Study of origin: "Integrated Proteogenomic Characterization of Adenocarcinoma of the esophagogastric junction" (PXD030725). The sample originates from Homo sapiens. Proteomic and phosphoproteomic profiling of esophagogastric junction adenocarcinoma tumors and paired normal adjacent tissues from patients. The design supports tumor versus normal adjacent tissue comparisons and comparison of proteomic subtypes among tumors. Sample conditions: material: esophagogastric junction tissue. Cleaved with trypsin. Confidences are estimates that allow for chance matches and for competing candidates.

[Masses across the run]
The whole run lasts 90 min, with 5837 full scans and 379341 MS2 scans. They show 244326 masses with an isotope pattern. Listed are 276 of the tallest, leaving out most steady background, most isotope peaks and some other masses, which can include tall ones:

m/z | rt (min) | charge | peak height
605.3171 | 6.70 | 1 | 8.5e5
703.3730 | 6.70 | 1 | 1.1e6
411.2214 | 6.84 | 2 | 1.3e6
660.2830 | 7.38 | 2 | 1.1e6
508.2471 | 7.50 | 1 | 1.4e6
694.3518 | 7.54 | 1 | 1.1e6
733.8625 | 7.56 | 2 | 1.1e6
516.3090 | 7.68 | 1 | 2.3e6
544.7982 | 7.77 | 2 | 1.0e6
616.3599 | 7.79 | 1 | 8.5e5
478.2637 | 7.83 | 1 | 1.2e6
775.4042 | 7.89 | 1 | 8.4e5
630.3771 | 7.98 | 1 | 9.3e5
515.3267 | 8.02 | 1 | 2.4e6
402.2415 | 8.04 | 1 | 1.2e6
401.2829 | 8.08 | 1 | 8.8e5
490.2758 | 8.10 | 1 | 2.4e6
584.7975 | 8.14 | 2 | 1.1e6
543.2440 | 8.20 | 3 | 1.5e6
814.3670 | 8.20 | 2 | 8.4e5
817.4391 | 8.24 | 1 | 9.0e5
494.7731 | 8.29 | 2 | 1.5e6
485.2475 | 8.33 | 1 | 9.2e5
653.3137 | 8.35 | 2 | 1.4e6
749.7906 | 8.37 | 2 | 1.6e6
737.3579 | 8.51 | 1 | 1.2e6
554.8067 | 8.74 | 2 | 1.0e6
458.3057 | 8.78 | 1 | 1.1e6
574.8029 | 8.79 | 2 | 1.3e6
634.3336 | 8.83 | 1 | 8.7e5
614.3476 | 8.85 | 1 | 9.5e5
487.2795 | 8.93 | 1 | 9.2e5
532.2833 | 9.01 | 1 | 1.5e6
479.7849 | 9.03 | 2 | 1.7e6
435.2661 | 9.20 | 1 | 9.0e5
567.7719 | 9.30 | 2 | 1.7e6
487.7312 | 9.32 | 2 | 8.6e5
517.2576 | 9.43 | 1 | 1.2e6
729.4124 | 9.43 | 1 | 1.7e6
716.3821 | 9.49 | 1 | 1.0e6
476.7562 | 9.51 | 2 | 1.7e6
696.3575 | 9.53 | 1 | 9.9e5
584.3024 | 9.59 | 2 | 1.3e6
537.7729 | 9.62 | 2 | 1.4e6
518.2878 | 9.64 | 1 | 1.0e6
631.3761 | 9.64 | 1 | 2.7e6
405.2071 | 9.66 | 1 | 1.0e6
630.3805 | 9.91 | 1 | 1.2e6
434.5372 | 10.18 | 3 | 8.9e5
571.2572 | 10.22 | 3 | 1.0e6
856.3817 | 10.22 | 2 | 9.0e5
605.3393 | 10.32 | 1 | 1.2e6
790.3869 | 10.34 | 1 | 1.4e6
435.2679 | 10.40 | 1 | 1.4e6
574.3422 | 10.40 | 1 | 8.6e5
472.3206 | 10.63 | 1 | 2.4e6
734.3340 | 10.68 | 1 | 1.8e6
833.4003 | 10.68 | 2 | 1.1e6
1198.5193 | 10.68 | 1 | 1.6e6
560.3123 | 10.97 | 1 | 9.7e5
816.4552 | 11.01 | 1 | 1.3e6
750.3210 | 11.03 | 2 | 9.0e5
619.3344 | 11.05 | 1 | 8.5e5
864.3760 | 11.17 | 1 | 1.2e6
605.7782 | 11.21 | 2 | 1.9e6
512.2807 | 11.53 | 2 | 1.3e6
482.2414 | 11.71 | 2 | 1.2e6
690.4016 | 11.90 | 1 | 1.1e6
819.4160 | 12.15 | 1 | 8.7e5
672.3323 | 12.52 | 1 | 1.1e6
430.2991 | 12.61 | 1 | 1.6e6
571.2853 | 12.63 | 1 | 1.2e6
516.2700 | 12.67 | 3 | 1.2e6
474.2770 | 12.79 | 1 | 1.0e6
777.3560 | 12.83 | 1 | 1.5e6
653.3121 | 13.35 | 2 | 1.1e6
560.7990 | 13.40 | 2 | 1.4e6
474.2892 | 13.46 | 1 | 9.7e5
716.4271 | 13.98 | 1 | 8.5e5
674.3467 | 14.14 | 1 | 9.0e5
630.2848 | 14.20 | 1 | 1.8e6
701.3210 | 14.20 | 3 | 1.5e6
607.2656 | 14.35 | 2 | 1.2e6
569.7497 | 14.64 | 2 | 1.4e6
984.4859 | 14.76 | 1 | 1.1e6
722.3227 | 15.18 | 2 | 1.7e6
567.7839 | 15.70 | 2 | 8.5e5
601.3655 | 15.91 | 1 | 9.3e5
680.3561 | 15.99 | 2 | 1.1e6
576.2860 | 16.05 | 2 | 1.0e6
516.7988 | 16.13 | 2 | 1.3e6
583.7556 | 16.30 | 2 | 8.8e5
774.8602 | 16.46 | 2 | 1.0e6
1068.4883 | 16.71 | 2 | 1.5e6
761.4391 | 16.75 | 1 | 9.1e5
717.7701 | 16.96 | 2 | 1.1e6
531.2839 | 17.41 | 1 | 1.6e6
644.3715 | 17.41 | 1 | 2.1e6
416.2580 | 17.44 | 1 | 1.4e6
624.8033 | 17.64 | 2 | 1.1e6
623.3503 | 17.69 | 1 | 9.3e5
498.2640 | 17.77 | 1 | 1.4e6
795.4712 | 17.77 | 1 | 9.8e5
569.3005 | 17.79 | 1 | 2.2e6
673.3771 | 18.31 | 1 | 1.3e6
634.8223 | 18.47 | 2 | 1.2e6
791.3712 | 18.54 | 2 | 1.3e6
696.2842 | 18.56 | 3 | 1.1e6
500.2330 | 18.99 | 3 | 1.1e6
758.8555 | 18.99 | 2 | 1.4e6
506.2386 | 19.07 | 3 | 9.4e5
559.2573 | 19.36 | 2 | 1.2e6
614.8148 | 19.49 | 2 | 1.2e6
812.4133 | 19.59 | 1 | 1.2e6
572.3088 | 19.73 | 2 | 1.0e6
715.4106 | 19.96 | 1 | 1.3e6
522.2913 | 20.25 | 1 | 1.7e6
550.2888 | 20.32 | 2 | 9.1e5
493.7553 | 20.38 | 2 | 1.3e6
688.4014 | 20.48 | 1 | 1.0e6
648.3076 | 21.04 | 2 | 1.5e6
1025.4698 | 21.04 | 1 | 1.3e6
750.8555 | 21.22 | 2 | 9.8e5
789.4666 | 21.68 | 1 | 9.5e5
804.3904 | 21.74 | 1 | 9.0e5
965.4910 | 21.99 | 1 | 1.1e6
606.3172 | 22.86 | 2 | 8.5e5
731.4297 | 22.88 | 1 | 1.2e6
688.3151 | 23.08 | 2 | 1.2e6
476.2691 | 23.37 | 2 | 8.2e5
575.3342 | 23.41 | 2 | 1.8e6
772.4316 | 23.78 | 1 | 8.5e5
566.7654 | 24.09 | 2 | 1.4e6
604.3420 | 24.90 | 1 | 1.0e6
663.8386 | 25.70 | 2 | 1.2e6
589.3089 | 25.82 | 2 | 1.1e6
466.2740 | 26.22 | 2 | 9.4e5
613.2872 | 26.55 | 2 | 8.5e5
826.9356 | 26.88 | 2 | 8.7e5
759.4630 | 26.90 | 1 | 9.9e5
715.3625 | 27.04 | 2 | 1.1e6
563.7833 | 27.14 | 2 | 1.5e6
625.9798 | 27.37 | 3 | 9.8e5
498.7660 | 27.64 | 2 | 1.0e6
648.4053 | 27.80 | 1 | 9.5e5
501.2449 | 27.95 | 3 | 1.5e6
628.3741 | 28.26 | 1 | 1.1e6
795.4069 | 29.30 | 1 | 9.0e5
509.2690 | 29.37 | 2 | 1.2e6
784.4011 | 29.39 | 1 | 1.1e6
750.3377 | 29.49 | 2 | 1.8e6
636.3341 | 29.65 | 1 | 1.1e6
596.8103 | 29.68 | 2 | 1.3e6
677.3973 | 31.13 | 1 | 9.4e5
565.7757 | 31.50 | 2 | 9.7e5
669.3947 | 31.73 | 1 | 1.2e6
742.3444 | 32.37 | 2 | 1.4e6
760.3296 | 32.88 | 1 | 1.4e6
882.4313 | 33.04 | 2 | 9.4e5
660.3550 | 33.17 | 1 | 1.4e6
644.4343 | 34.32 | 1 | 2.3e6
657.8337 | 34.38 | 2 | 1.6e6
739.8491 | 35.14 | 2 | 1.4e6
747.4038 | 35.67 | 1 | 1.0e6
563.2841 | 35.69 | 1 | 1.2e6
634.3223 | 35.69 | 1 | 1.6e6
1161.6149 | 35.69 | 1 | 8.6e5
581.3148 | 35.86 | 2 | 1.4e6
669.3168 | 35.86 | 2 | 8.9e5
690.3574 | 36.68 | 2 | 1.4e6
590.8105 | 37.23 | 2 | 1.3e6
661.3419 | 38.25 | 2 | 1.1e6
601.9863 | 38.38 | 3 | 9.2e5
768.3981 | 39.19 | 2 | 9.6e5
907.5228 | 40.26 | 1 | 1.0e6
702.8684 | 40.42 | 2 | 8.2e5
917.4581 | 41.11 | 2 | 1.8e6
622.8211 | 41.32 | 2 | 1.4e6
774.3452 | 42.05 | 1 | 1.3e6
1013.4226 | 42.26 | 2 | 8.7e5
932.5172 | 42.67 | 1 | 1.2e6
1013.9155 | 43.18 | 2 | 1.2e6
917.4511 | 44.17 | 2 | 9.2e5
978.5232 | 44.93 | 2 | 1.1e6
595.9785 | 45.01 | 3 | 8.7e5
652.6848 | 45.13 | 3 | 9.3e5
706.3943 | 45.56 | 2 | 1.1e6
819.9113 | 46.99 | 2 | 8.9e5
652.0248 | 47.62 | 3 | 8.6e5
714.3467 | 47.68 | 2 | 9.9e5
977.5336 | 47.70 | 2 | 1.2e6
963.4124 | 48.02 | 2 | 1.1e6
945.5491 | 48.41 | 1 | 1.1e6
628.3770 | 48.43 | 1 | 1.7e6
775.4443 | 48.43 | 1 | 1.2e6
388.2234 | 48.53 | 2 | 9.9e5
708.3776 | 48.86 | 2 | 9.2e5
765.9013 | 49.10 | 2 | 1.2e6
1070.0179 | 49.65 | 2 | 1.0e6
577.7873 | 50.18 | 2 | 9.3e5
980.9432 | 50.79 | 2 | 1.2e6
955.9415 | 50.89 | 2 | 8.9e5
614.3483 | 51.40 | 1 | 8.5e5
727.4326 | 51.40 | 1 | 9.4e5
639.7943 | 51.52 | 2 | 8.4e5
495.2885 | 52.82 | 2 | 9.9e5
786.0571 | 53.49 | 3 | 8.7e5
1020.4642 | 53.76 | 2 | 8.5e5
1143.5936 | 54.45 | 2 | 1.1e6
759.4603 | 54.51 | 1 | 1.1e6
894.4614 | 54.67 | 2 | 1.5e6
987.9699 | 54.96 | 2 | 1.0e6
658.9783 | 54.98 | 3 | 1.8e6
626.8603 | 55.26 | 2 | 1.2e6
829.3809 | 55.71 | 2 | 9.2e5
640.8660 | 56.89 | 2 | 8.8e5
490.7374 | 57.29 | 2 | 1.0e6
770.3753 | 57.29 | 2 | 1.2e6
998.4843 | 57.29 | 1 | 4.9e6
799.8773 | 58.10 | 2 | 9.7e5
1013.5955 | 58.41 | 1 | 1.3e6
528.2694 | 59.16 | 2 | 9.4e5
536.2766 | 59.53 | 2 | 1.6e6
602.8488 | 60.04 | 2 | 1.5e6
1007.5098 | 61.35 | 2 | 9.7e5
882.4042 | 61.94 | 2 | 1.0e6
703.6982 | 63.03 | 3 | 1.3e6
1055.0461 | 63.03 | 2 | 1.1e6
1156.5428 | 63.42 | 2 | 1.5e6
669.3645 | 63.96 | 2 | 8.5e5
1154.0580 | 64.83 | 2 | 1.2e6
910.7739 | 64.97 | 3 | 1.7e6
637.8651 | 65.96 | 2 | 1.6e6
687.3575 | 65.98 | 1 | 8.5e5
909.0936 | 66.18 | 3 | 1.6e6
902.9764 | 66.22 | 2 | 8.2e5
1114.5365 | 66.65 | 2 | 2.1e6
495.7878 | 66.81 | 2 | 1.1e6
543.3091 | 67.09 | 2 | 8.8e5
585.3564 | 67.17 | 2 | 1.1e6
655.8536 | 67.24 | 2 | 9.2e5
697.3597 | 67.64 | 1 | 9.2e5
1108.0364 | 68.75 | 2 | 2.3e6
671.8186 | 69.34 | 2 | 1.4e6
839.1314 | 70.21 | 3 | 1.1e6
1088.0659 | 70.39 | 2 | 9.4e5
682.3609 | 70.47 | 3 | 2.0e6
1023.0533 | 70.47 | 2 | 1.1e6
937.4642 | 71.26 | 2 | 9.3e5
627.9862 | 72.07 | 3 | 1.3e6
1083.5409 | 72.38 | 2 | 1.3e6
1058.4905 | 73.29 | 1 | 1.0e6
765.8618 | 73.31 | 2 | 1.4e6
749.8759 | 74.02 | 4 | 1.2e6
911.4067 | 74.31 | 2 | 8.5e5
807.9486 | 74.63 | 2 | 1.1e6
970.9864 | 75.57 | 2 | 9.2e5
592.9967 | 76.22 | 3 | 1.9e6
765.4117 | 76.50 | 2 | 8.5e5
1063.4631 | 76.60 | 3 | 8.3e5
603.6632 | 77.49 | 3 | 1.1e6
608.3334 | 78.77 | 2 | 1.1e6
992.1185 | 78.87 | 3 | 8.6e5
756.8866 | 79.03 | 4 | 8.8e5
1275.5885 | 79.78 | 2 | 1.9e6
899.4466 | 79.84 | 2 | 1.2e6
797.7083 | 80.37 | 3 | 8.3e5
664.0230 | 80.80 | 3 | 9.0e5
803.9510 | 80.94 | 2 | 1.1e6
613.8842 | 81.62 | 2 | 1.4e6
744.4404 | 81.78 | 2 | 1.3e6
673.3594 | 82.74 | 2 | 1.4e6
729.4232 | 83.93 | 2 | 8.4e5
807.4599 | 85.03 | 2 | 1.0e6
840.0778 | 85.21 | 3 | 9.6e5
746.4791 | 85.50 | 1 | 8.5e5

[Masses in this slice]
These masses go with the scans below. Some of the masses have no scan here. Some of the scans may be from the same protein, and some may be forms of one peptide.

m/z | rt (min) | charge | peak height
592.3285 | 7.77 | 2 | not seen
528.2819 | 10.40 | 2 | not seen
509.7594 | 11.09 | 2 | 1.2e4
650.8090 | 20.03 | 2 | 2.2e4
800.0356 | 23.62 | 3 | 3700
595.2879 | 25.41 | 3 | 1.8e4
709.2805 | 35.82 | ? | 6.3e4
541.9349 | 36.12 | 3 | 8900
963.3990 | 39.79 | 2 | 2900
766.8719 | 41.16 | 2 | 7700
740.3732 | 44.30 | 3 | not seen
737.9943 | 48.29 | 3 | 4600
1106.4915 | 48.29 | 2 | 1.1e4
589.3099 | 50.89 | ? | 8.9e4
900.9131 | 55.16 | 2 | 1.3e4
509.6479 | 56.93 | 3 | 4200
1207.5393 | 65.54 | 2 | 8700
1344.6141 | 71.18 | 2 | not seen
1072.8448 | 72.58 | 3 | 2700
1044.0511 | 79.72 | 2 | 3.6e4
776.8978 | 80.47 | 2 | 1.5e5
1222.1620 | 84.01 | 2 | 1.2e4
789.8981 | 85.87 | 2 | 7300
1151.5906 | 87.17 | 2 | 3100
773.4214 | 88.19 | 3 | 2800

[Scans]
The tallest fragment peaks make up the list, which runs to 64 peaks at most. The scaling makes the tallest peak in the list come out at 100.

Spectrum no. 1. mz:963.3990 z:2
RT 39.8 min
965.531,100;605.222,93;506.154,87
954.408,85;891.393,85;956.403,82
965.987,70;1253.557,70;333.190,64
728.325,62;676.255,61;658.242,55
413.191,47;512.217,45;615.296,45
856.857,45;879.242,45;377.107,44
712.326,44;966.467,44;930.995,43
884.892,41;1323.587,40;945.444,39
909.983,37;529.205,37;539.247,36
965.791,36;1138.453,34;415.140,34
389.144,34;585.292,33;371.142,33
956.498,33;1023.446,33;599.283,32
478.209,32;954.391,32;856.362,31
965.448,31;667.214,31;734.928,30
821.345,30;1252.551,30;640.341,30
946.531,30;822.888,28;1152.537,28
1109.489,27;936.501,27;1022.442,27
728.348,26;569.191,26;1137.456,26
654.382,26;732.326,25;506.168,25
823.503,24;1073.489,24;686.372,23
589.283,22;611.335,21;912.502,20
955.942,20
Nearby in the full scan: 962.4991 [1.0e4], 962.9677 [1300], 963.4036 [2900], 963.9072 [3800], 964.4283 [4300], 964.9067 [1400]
Explained peaks:
333.190: y3+ +TGR
599.283: y5+ +HE
728.325: y6+ +E
891.393: y7+ +Y
1022.442: y8+ +M
1137.456: y9+ +D
377.107: b3+ +ESC[Carbamidomethyl]
506.154: b4+ +E
605.222: b5+ +V
676.255: b6+ +A
658.242: b6-H2O+
954.391: prec-H2O++
389.144: int C[Carbamidomethyl]EV
1023.446: y8+ isotope
1138.453: y9+ isotope
Top hit: ESC[Carbamidomethyl]EVALDMYEHETGR, 99%

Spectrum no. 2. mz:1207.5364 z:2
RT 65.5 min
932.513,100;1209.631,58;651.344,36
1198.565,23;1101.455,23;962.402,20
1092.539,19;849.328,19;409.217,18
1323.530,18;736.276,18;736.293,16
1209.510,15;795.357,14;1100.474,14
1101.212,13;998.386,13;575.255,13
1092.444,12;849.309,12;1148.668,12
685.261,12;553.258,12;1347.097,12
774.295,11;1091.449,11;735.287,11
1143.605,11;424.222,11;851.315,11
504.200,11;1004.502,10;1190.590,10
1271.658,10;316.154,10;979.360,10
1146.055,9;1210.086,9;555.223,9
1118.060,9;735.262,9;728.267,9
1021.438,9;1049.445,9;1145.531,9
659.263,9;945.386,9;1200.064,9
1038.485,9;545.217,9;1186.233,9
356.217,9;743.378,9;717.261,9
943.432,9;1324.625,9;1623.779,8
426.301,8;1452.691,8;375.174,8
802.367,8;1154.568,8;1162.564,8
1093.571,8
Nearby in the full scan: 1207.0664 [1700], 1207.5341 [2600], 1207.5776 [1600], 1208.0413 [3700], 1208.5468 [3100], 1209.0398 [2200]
Explained peaks:
409.217: y3+ +YAR
651.344: y5+ +LE
932.513: y8+ +PAL
1092.539: y9+ +C[Carbamidomethyl]
1100.474: y19++
375.174: b3+ +TLC[Carbamidomethyl]
735.287: b6+ +EC[Carbamidomethyl]A
849.328: b8+ +GG
962.402: b9+ +L
1091.449: b10+ +E
717.261: b6-H2O+
774.295: b7-H2O+
356.217: int LLE
1092.444: b10+ isotope
Top hit: TLC[Carbamidomethyl]EC[Carbamidomethyl]AGGLEC[Carbamidomethyl]AC[Carbamidomethyl]PALLEYAR, 99%

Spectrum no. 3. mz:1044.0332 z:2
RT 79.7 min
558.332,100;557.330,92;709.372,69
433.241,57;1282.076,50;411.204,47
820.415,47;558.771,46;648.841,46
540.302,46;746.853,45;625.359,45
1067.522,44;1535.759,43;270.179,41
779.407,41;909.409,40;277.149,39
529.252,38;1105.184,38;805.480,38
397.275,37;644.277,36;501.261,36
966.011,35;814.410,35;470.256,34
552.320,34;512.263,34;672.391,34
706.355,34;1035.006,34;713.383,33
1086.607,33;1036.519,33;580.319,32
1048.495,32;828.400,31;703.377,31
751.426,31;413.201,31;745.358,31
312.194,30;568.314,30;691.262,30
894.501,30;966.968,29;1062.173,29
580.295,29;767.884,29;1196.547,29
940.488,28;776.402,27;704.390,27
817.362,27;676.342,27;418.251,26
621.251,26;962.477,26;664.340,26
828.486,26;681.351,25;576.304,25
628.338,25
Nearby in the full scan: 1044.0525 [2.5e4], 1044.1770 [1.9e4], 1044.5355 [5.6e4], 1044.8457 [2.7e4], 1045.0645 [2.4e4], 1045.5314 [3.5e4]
Explained peaks:
270.179: b3+ +GVI
433.241: b4+ +Y
580.319: b5+ +F
779.407: b7+ +QA
1048.495: y8-H2O+
681.351: y11-H2O++
745.358: y12-H2O++
962.477: b16-NH3++
552.320: a5+
1035.006: prec-H2O++
Top hit: GVIYFQAIEEVYYDHLK, 50%; HGSPKHTRSHTSTATQTPR, 15%; something else, 35%
The evidence is split between these peptides.

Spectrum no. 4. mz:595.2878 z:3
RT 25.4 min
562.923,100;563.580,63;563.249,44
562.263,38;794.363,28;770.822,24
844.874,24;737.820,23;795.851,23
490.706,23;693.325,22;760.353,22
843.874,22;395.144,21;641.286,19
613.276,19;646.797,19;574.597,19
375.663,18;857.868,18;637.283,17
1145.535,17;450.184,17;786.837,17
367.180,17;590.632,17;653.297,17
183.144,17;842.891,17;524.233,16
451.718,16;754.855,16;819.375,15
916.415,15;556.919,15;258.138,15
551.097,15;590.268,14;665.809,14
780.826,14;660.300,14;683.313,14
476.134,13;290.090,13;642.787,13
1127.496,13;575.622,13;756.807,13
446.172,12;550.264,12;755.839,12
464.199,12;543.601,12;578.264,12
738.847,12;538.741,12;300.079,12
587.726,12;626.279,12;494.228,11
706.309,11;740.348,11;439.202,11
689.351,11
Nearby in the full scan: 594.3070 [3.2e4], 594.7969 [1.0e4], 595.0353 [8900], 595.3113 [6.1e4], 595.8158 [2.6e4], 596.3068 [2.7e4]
Explained peaks:
916.415: y7+
737.820: y13++
794.363: y14++ +L
842.891: y15++ +P
562.263: y15+++
819.375: b15++
Top hit: VPLDSSPATC[Carbamidomethyl]HNNIMK, 90%

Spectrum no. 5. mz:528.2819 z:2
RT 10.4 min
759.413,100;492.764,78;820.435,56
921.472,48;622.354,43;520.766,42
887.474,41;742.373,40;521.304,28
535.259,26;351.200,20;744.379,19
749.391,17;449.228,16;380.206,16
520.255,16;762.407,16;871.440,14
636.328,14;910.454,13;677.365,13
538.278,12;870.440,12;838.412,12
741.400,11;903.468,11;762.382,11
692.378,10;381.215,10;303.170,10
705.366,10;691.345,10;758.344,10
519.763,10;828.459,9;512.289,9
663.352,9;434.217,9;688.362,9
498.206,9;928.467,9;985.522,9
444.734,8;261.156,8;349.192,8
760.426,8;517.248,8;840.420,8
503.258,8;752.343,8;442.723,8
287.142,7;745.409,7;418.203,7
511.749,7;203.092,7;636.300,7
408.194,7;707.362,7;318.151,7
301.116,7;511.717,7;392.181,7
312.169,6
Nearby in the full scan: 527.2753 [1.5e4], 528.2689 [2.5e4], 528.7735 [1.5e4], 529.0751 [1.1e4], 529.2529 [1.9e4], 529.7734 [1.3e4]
Explained peaks:
351.200: y3+ +GFK
521.304: y5+ +AV
261.156: y5++
622.354: y6+ +T
759.413: y7+ +H
380.206: y7++
887.474: y8+ +Q
492.764: y9++ +P
434.217: b4+
535.259: b5+ +T
705.366: b7+ +AV
762.382: b8+ +G
303.170: y6-NH3++
741.400: y7-H2O+
742.373: y7-NH3+
870.440: y8-NH3+
517.248: b5-H2O+
744.379: b8-H2O+
677.365: a7+
519.763: prec-NH3++
Top hit: APQHTAVGFK, 99%

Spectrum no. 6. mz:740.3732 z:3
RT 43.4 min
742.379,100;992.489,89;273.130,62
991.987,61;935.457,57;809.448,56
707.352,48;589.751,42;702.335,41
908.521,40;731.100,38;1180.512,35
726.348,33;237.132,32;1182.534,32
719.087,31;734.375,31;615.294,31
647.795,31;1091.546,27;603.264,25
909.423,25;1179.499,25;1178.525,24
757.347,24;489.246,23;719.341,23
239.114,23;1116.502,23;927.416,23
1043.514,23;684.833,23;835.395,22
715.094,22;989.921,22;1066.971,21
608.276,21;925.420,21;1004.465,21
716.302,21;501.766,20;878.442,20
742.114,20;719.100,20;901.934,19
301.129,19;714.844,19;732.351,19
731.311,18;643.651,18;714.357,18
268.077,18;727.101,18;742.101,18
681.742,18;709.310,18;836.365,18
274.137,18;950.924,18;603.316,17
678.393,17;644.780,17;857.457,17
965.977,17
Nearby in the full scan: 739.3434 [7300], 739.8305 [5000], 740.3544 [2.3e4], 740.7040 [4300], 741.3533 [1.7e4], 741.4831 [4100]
Explained peaks: no ion series assigned
Top hit: unknown

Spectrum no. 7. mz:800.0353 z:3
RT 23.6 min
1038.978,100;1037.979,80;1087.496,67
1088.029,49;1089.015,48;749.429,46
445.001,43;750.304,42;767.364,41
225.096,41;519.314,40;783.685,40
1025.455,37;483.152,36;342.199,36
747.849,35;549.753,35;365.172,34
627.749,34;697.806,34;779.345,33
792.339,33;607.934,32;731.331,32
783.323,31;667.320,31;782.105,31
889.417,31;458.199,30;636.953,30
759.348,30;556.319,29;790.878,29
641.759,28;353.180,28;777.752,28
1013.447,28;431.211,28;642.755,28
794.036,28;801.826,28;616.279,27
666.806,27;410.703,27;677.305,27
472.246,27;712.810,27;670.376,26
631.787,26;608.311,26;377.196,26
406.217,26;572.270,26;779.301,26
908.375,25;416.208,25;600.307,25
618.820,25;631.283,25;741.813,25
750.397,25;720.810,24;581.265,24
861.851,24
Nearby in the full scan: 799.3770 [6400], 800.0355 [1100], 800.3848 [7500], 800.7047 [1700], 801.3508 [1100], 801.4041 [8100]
Explained peaks:
377.196: y3+ +TEK
1037.979: y18++
1087.496: y19++ +V
225.096: b2+ +SH
581.265: b11++
631.787: b12++ +T
861.851: b15++ +C[Carbamidomethyl]YH
458.199: b9-H2O++
572.270: b11-H2O++
794.036: prec-H2O+++
Top hit: SHVETAGHNIDTC[Carbamidomethyl]YHVSITEK, 90%

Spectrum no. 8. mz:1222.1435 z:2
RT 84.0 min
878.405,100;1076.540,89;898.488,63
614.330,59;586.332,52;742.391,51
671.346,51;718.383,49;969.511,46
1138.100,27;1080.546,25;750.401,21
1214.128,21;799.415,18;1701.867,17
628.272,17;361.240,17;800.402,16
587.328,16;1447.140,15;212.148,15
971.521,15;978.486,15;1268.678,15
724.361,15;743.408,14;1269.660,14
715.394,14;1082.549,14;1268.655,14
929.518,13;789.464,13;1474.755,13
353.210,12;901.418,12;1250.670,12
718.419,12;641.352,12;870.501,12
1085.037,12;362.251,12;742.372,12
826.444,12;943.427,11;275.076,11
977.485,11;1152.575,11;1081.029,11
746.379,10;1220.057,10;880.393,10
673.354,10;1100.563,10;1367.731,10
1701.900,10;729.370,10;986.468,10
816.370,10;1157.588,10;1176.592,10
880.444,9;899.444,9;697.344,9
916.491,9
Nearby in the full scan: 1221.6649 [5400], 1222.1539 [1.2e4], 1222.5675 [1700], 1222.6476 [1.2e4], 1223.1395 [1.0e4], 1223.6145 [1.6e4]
Explained peaks:
361.240: y3+ +TIK
718.383: y6+ +PME
878.405: y7+ +C[Carbamidomethyl]
977.485: y8+ +V
1076.540: y9+ +V
673.354: y12++ +AVV
1474.755: y13+ +E
1701.900: y16+ +GVA
1080.546: y21++
614.330: b6+
671.346: b7+ +G
742.391: b8+ +A
799.415: b9+ +G
898.488: b10+ +V
969.511: b11+ +A
1268.678: b14+ +EAV
1367.731: b15+ +V
1157.588: y10-H2O+
729.370: y13-NH3++
1250.670: b14-H2O+
586.332: a6+
Top hit: GLLC[Carbamidomethyl]GLGAGVAEAVVVVC[Carbamidomethyl]PMETIK, 99%

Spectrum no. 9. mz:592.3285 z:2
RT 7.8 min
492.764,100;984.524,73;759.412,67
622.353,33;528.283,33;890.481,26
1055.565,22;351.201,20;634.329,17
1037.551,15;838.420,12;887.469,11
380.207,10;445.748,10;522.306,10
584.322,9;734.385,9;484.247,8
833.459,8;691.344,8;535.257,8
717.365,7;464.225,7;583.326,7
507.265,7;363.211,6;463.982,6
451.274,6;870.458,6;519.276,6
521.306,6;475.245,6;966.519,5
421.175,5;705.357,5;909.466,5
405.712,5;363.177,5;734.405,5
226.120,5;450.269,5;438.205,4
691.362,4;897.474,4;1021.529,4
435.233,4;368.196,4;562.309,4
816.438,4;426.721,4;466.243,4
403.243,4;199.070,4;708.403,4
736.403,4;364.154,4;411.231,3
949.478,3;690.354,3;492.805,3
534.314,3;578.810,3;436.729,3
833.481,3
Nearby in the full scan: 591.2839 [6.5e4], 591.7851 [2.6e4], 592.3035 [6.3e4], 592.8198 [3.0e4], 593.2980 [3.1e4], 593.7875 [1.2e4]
Compared with scan 5, this peptide measures about 128.09 Da heavier. The peaks in common include scan 5's y3+, y5+, y6+, y7+, y7++, y8+ and y9++. Shifted by that mass: scan 5's b4+ to 562.309 (b5+ here), b7+ to 833.459 (b8+ here), b8+ to 890.481 (b9+ here).
Explained peaks:
351.201: y3+ +GFK
450.269: y4+ +V
521.306: y5+ +A
622.353: y6+ +T
759.412: y7+ +H
380.207: y7++
887.469: y8+ +Q
984.524: y9+ +P
492.764: y9++
1055.565: y10+ +A
528.283: y10++
562.309: b5+
734.385: b7+ +TA
833.459: b8+ +V
890.481: b9+ +G
445.748: b9++
1037.551: b10+ +F
519.276: b10++
435.233: y8-H2O++
966.519: y9-H2O+
484.247: y9-NH3++
717.365: b7-NH3+
816.438: b8-NH3+
534.314: a5+
583.326: prec-H2O++
226.120: int PQ
363.177: int PQH
438.205: int QHTA
464.225: int PQHT
535.257: int PQHTA
634.329: int PQHTAV
Top hit: KAPQHTAVGFK, 99%

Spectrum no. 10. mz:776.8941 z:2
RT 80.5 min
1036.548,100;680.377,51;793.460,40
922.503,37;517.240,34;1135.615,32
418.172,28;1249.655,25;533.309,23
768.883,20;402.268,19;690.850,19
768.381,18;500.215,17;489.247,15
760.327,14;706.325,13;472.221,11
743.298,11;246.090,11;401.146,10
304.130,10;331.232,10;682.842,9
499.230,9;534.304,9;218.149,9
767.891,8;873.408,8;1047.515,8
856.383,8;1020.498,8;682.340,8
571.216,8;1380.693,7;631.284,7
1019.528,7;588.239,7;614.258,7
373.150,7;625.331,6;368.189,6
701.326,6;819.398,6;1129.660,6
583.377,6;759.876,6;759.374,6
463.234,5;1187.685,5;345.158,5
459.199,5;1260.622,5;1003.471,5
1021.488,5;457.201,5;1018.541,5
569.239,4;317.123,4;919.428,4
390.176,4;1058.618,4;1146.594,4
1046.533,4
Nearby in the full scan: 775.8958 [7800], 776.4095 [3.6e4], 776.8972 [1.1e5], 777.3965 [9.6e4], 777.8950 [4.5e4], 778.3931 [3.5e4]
Explained peaks:
218.149: y2+ +AK
331.232: y3+ +I
402.268: y4+ +A
533.309: y5+ +M
680.377: y6+ +F
793.460: y7+ +I
922.503: y8+ +E
1036.548: y9+ +N
1135.615: y10+ +V
1249.655: y11+ +N
625.331: y11++
1380.693: y12+ +M
690.850: y12++
304.130: b3+ +TAM
418.172: b4+ +N
517.240: b5+ +V
631.284: b6+ +N
760.327: b7+ +E
873.408: b8+ +I
1018.541: y9-H2O+
682.340: y12-NH3++
401.146: b4-NH3+
499.230: b5-H2O+
500.215: b5-NH3+
614.258: b6-NH3+
743.298: b7-NH3+
856.383: b8-NH3+
390.176: a4+
489.247: a5+
767.891: prec-H2O++
768.381: prec-NH3++
246.090: int MN
345.158: int MNV
457.201: int NVNE
459.199: int MNVN
463.234: int IFMA
682.842: y12-NH3++ isotope
768.883: prec-NH3++ isotope
Top hit: TAMNVNEIFMAIAK, 99%

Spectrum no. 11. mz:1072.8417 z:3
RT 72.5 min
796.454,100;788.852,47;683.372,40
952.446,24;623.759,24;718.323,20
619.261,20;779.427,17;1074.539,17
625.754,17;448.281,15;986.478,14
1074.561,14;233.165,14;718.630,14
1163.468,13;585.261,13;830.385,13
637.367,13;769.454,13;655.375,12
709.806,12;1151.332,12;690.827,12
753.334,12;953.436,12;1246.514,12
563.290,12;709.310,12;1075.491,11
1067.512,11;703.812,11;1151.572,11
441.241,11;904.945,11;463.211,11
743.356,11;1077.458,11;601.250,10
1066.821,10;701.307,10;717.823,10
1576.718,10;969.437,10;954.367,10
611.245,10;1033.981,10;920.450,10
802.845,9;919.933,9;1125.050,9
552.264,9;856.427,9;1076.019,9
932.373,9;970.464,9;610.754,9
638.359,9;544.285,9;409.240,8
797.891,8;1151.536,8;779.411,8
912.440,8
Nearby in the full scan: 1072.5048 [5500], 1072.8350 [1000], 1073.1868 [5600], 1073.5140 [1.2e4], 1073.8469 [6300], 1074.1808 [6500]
Explained peaks:
448.281: y4+
1151.572: y10+
690.827: y12++ +TQ
856.427: y15++ +AFL
920.450: y17++ +GA
1163.468: b9+
717.823: b12++ +TIG
753.334: b13++ +A
1576.718: b14+ +A
788.852: b14++
969.437: b17++ +FLT
1246.514: b10-H2O+
623.759: b10-H2O++
709.310: b12-NH3++
1075.491: b19-NH3++
1125.050: b20-NH3++
1066.821: prec-H2O+++
709.806: b12-NH3++ isotope
Top hit: GQFH[Carbamidomethyl]EYQESTIGAAFLTQTVC[Carbamidomethyl]LDDTTVK, 15%; [Carbamidomethyl]-GQFHEYQESTIGAAFLTQTVC[Carbamidomethyl]LDDTTVK, 10%; something else, 75%
The site of the modification is ambiguous.

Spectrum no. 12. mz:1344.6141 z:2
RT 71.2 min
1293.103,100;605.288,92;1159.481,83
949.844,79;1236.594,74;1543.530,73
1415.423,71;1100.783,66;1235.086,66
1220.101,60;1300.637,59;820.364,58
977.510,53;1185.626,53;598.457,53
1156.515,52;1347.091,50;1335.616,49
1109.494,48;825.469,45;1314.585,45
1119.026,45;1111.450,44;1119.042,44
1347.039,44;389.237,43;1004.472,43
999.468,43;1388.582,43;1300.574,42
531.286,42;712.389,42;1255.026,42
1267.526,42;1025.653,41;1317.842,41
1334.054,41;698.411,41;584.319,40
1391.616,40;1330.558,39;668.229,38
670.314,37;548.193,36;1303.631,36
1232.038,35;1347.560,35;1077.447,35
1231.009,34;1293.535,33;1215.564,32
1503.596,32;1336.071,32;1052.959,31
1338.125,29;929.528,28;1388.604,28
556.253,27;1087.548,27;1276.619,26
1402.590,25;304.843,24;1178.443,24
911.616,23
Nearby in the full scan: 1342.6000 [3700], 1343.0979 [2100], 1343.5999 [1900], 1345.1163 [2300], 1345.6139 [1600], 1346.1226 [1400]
Explained peaks:
531.286: y5+
1388.582: y12+
1503.596: y13+ +D
1052.959: y18++
1109.494: y19++ +L
584.319: b5+
825.469: b7+ +LQ
1185.626: b10+ +TC[Carbamidomethyl]V
1300.637: b11+ +D
1335.616: prec-H2O++
Top hit: ILDELLQTC[Carbamidomethyl]VDPEDC[Carbamidomethyl]PVC[Carbamidomethyl]EVAGR, 65%; something else, 35%

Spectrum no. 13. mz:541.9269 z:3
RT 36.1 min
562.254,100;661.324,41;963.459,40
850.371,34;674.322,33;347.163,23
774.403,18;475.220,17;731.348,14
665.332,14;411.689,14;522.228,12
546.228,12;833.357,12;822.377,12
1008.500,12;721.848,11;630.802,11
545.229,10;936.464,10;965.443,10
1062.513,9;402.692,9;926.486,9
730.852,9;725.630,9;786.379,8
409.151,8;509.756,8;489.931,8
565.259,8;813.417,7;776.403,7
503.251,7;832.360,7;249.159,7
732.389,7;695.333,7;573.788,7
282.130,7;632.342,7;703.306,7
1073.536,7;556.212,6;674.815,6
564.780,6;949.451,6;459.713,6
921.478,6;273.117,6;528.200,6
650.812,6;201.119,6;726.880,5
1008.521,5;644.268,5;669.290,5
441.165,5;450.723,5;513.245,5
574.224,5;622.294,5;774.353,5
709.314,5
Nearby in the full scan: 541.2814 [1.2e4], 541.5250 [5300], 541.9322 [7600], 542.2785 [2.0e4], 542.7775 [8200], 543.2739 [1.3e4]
Explained peaks:
347.163: y3+ +GDR
475.220: y4+ +Q
562.254: y5+ +S
661.324: y6+ +V
774.403: y7+ +L
921.478: y8+ +F
1008.521: y9+ +S
630.802: y11++ +DH
674.322: y12++ +S
730.852: y13++ +L
703.306: b6+
850.371: b7+ +F
963.459: b8+ +L
1062.513: b9+ +V
273.117: y2-NH3+
545.229: y5-NH3+
564.780: y10-NH3++
622.294: y11-NH3++
721.848: y13-H2O++
832.360: b7-H2O+
249.159: a2+
822.377: a7+
731.348: y13++ isotope
Top hit: YLSDHSFLVSQGDR, 99%

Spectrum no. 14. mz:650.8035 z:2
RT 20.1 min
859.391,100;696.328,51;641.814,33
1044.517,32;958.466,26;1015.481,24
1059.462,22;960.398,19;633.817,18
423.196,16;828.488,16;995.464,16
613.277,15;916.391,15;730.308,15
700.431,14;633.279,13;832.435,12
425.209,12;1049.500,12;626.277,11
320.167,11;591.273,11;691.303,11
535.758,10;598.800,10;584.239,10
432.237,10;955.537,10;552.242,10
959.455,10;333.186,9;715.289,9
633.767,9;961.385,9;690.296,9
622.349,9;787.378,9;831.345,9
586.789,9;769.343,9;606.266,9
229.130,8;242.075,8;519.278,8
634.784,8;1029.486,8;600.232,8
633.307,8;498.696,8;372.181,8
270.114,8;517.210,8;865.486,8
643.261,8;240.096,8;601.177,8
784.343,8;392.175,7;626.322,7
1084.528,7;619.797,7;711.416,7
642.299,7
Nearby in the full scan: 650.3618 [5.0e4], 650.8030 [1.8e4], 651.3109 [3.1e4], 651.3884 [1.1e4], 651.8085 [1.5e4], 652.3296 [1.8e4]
Explained peaks: no ion series assigned
Top hit: no reliable match

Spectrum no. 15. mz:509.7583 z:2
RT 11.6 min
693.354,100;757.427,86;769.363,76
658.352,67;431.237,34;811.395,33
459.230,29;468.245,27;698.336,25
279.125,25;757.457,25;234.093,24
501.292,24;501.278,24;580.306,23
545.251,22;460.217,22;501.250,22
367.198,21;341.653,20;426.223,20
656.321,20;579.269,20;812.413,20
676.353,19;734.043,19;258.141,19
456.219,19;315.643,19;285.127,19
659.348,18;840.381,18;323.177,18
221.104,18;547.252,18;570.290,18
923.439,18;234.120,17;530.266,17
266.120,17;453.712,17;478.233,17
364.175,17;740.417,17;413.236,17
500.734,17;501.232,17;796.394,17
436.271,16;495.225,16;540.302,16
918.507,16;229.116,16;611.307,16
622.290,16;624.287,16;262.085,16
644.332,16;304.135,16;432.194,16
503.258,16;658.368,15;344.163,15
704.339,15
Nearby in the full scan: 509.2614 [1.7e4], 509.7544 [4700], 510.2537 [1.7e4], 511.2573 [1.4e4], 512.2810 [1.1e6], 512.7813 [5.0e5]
Explained peaks:
431.237: y3+ +HFK
658.368: y5+ +VQ
757.427: y6+ +V
459.230: y7++ +C[Carbamidomethyl]
262.085: b2+ +TC[Carbamidomethyl]
460.217: b4+ +VV
740.417: y6-NH3+
234.093: a2+
501.250: prec-NH3++
Top hit: TC[Carbamidomethyl]VVQHFK, 65%; something else, 35%

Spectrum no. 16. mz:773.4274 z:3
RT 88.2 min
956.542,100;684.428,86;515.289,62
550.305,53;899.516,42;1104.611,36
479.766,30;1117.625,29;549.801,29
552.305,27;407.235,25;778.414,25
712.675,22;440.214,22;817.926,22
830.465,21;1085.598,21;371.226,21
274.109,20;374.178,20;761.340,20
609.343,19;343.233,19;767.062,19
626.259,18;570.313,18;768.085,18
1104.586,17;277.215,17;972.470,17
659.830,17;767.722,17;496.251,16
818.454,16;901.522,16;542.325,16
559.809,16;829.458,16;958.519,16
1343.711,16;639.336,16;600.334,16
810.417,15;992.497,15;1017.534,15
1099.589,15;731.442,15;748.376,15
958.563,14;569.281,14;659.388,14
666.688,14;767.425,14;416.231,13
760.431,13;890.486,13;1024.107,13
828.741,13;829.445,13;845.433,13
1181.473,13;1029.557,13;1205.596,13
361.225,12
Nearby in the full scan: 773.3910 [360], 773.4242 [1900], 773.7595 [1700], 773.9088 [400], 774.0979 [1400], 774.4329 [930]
Explained peaks:
684.428: y6+
899.516: y8+ +NT
956.542: y9+ +G
552.305: y10++ +F
371.226: b4+
830.465: b9+
958.519: b11+ +GA
1029.557: b12+ +A
1085.598: y10-H2O+
1343.711: y13-NH3+
343.233: a4+
767.425: prec-H2O+++
Top hit: ITGVFGAIAGAASVFGNTPLDVIK, 90%

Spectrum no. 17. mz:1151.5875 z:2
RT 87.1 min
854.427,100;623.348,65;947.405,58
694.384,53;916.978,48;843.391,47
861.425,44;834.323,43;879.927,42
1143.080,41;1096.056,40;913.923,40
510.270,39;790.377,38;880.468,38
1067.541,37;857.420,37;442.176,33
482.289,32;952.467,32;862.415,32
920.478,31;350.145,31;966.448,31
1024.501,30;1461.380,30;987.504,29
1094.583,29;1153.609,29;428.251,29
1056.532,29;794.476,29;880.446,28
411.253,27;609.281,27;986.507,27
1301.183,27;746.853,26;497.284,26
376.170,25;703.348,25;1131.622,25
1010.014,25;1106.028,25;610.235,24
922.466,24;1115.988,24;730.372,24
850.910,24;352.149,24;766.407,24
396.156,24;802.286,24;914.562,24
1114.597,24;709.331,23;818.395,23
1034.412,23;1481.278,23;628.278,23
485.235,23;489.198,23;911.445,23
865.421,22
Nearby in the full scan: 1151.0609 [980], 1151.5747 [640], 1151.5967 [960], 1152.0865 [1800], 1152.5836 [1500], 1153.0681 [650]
Explained peaks:
510.270: b7+
623.348: b8+ +I
694.384: b9+ +A
880.468: b10+ +W
703.348: y13-NH3++
952.467: y18-NH3++
1143.080: prec-NH3++
Top hit: GLGGPGAIAWISQAFDDDSALLK, 60%; something else, 40%

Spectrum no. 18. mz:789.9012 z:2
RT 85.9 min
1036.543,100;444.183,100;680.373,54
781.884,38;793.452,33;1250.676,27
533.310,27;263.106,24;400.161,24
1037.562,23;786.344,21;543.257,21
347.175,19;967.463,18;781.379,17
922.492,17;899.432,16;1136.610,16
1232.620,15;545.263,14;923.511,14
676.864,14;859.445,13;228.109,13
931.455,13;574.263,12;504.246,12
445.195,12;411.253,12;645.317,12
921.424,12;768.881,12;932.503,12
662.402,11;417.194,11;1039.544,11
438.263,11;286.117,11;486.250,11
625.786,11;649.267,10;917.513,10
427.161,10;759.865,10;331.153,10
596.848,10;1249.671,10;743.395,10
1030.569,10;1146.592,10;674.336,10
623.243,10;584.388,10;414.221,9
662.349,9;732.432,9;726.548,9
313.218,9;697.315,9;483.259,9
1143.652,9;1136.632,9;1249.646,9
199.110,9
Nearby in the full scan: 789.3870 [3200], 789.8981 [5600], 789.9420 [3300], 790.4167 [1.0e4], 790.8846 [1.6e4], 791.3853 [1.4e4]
Relative to scan 10, this peptide measures about 26.01 Da heavier. Shared peaks include scan 10's y5+, y6+, y7+, y8+, y9+ and y11+. Moved by the same mass: scan 10's b4+ to 444.183, b5+ to 543.257, b7+ to 786.344, b8+ to 899.432.
Explained peaks:
533.310: y5+
680.373: y6+ +F
793.452: y7+ +I
922.492: y8+ +E
1036.543: y9+ +N
1249.671: y11+ +NV
199.110: b2+ +[Delta:H(2)C(2)]-TA
444.183: b4+ +MN
543.257: b5+ +V
786.344: b7+ +NE
899.432: b8+ +I
1232.620: y11-NH3+
427.161: b4-NH3+
781.379: prec-NH3++
504.246: int NEIF
Top hit: [Delta:H(2)C(2)]-TAMNVNEIFMAIAK, 90%

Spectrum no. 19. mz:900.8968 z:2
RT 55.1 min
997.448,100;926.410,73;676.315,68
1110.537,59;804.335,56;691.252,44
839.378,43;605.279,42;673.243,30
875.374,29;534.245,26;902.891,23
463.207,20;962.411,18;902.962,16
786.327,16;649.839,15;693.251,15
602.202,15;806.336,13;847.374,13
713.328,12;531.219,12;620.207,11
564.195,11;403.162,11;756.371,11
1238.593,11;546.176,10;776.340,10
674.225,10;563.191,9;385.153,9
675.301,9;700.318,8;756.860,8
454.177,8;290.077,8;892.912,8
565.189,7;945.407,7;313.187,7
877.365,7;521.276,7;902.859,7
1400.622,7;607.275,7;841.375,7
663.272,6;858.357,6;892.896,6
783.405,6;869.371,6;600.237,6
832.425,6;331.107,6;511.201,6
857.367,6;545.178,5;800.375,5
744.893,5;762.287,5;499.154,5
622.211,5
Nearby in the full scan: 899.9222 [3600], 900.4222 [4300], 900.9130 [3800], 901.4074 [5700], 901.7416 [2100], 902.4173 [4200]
Explained peaks:
463.207: y4+
534.245: y5+ +A
605.279: y6+ +A
676.315: y7+ +A
839.378: y8+ +Y
926.410: y9+ +S
997.448: y10+ +A
1110.537: y11+ +L
1238.593: y13+ +GA
290.077: b2+ +EC[Carbamidomethyl]
403.162: b3+ +L
563.191: b4+ +C[Carbamidomethyl]
620.207: b5+ +G
691.252: b6+ +A
804.335: b7+ +L
875.374: b8+ +A
962.411: b9+ +S
385.153: b3-H2O+
545.178: b4-H2O+
602.202: b5-H2O+
673.243: b6-H2O+
786.327: b7-H2O+
857.367: b8-H2O+
776.340: a7+
847.374: a8+
313.187: int GALA
Top hit: EC[Carbamidomethyl]LC[Carbamidomethyl]GALASYAAAC[Carbamidomethyl]AGR, 99%

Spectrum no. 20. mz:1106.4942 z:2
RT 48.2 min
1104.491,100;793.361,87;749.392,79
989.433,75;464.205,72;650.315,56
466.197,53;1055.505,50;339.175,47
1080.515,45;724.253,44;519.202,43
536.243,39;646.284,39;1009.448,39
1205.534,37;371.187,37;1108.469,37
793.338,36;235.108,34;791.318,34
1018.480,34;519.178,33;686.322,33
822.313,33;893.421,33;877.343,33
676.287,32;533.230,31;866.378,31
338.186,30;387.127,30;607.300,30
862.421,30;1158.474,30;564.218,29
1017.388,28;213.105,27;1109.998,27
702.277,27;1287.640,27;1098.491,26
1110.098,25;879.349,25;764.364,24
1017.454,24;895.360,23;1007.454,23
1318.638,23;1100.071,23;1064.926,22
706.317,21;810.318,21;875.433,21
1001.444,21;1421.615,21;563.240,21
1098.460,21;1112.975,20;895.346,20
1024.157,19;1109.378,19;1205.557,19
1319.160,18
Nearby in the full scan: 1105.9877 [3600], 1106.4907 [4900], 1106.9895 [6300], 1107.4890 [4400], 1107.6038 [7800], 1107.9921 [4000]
Explained peaks:
1017.454: y8+
1104.491: y9+ +S
1205.534: y10+ +T
1318.638: y11+ +L
989.433: y17++
235.108: b2+ +FS
724.253: b6+
1007.454: b9+ +AVL
Top hit: FSEEAC[Carbamidomethyl]AVLTSPTFEAC[Carbamidomethyl]HR, 90%

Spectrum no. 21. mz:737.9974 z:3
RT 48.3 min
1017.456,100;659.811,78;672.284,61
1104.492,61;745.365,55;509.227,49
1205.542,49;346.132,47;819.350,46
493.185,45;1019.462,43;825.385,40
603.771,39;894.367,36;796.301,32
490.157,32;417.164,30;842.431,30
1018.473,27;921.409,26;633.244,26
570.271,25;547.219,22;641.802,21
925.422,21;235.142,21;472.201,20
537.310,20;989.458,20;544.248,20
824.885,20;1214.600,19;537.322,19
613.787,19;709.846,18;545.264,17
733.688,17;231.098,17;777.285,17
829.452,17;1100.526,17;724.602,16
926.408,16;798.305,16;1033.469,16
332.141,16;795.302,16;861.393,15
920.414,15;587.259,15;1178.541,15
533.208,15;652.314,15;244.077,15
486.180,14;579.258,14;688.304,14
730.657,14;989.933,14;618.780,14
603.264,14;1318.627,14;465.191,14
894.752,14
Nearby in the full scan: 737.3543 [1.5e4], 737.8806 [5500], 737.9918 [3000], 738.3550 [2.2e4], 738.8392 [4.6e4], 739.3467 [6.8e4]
The same neutral mass as scan 20, in a different charge state and at about the same time. The peaks in common include that scan's y8+, y9+, y10+ and y11+.
Explained peaks:
472.201: y3+ +C[Carbamidomethyl]HR
672.284: y5+ +EA
819.350: y6+ +F
920.414: y7+ +T
1017.456: y8+ +P
509.227: y8++
1104.492: y9+ +S
1205.542: y10+ +T
603.264: y10++
1318.627: y11+ +L
659.811: y11++
824.885: y14++ +C[Carbamidomethyl]AV
989.458: y17++ +EEA
493.185: b4+
795.302: b7+ +AC[Carbamidomethyl]A
894.367: b8+ +V
777.285: b7-H2O+
417.164: int SEEA
490.157: int EEAC[Carbamidomethyl]
Top hit: FSEEAC[Carbamidomethyl]AVLTSPTFEAC[Carbamidomethyl]HR, 99%

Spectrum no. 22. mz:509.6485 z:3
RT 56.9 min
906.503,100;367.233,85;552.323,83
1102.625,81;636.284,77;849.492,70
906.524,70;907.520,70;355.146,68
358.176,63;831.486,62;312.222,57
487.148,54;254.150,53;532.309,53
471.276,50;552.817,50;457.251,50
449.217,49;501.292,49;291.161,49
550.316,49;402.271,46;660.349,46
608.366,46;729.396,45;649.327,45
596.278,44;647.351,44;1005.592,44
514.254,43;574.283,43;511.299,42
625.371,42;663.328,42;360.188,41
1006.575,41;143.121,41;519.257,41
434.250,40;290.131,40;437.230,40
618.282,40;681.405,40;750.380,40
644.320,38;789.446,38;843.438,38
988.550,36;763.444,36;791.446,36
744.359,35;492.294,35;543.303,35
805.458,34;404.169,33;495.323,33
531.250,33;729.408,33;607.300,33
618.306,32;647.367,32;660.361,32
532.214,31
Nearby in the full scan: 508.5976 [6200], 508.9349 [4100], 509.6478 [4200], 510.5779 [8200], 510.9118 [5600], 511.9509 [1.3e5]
Explained peaks:
849.492: y8+
906.524: y9+ +G
1005.592: y10+ +V
1102.625: y11+ +P
608.366: y12++ +I
312.222: b3+ +VIV
988.550: y10-NH3+
543.303: y11-NH3++
625.371: b13-H2O++
907.520: y9+ isotope
Top hit: VIVIPVGIGPHANLK, 90%

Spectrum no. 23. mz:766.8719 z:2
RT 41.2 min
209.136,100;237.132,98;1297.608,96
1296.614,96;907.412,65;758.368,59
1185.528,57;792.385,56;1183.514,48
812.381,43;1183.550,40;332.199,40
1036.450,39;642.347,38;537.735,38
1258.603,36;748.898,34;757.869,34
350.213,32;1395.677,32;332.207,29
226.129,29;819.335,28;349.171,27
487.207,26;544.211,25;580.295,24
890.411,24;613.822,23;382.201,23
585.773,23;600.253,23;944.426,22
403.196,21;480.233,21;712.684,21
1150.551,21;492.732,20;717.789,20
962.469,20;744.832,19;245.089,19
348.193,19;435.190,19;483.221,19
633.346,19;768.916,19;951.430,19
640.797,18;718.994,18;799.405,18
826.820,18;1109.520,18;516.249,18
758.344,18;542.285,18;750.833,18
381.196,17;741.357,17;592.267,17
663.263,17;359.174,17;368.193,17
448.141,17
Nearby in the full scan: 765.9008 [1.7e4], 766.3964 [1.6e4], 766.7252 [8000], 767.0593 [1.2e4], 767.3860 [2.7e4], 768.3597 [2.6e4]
Explained peaks:
792.385: y7+
907.412: y8+ +D
1036.450: y9+ +E
1183.514: y10+ +F
592.267: y10++
1296.614: y11+ +L
1395.677: y12+ +V
237.132: b2+ +HV
350.213: b3+ +L
741.357: b6+ +FED
812.381: b7+ +A
332.207: b3-H2O+
209.136: a2+
757.869: prec-H2O++
758.368: prec-NH3++
1297.608: y11+ isotope
Top hit: HVLFEDAC[Carbamidomethyl]TLAEK, 99%

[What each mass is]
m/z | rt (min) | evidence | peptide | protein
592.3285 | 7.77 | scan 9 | KAPQHTAVGFK | PSMD3
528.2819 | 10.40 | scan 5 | APQHTAVGFK | PSMD3
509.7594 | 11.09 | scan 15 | TC[Carbamidomethyl]VVQHFK (uncertain) | RAB19, if the peptide is right
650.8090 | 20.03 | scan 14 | not assigned | -
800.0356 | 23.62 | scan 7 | SHVETAGHNIDTC[Carbamidomethyl]YHVSITEK | PHLDB2
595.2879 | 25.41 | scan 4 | VPLDSSPATC[Carbamidomethyl]HNNIMK | VWF
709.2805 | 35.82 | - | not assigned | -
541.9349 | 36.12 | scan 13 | YLSDHSFLVSQGDR | VWF
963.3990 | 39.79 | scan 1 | ESC[Carbamidomethyl]EVALDMYEHETGR | DOHH
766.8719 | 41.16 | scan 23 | HVLFEDAC[Carbamidomethyl]TLAEK | RAB19
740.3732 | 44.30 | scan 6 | not assigned | -
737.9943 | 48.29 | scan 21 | FSEEAC[Carbamidomethyl]AVLTSPTFEAC[Carbamidomethyl]HR | VWF
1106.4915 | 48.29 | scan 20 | FSEEAC[Carbamidomethyl]AVLTSPTFEAC[Carbamidomethyl]HR | VWF
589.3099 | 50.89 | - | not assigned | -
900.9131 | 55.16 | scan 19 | EC[Carbamidomethyl]LC[Carbamidomethyl]GALASYAAAC[Carbamidomethyl]AGR | VWF
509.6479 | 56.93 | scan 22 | VIVIPVGIGPHANLK | VWF
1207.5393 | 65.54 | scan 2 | TLC[Carbamidomethyl]EC[Carbamidomethyl]AGGLEC[Carbamidomethyl]AC[Carbamidomethyl]PALLEYAR | VWF
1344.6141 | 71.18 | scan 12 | ILDELLQTC[Carbamidomethyl]VDPEDC[Carbamidomethyl]PVC[Carbamidomethyl]EVAGR (uncertain) | VWF, if the peptide is right
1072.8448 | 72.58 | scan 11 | GQFH[Carbamidomethyl]EYQESTIGAAFLTQTVC[Carbamidomethyl]LDDTTVK (only a guess) | RAB5C, if the peptide is right
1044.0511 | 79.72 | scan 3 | GVIYFQAIEEVYYDHLK (uncertain) | PHLDB2, if the peptide is right
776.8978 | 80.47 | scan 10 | TAMNVNEIFMAIAK | RAB5C
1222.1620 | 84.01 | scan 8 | GLLC[Carbamidomethyl]GLGAGVAEAVVVVC[Carbamidomethyl]PMETIK | SLC25A1
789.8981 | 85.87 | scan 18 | [Delta:H(2)C(2)]-TAMNVNEIFMAIAK | RAB5C
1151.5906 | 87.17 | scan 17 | GLGGPGAIAWISQAFDDDSALLK (uncertain) | DOHH, if the peptide is right
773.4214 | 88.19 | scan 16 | ITGVFGAIAGAASVFGNTPLDVIK | SLC25A1

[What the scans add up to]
- Scans 2, 4, 13, 19, 20, 21 and 22: 6 peptides of von Willebrand factor (VWF, P04275). These scans cover residues 253-273, 579-597, 620-636, 1037-1052, 1409-1423 and 1584-1597 of its 2813 residues. Scan 12 may belong here too.
- Scans 5 and 9: 2 peptides of 26S proteasome non-ATPase regulatory subunit 3 (PSMD3, O43242). These scans cover residues 315-325 of its 534 residues.
- Scans 8 and 16: 2 peptides of Tricarboxylate transport protein, mitochondrial (SLC25A1, P53007). These scans cover residues 124-147 and 222-245 of its 311 residues.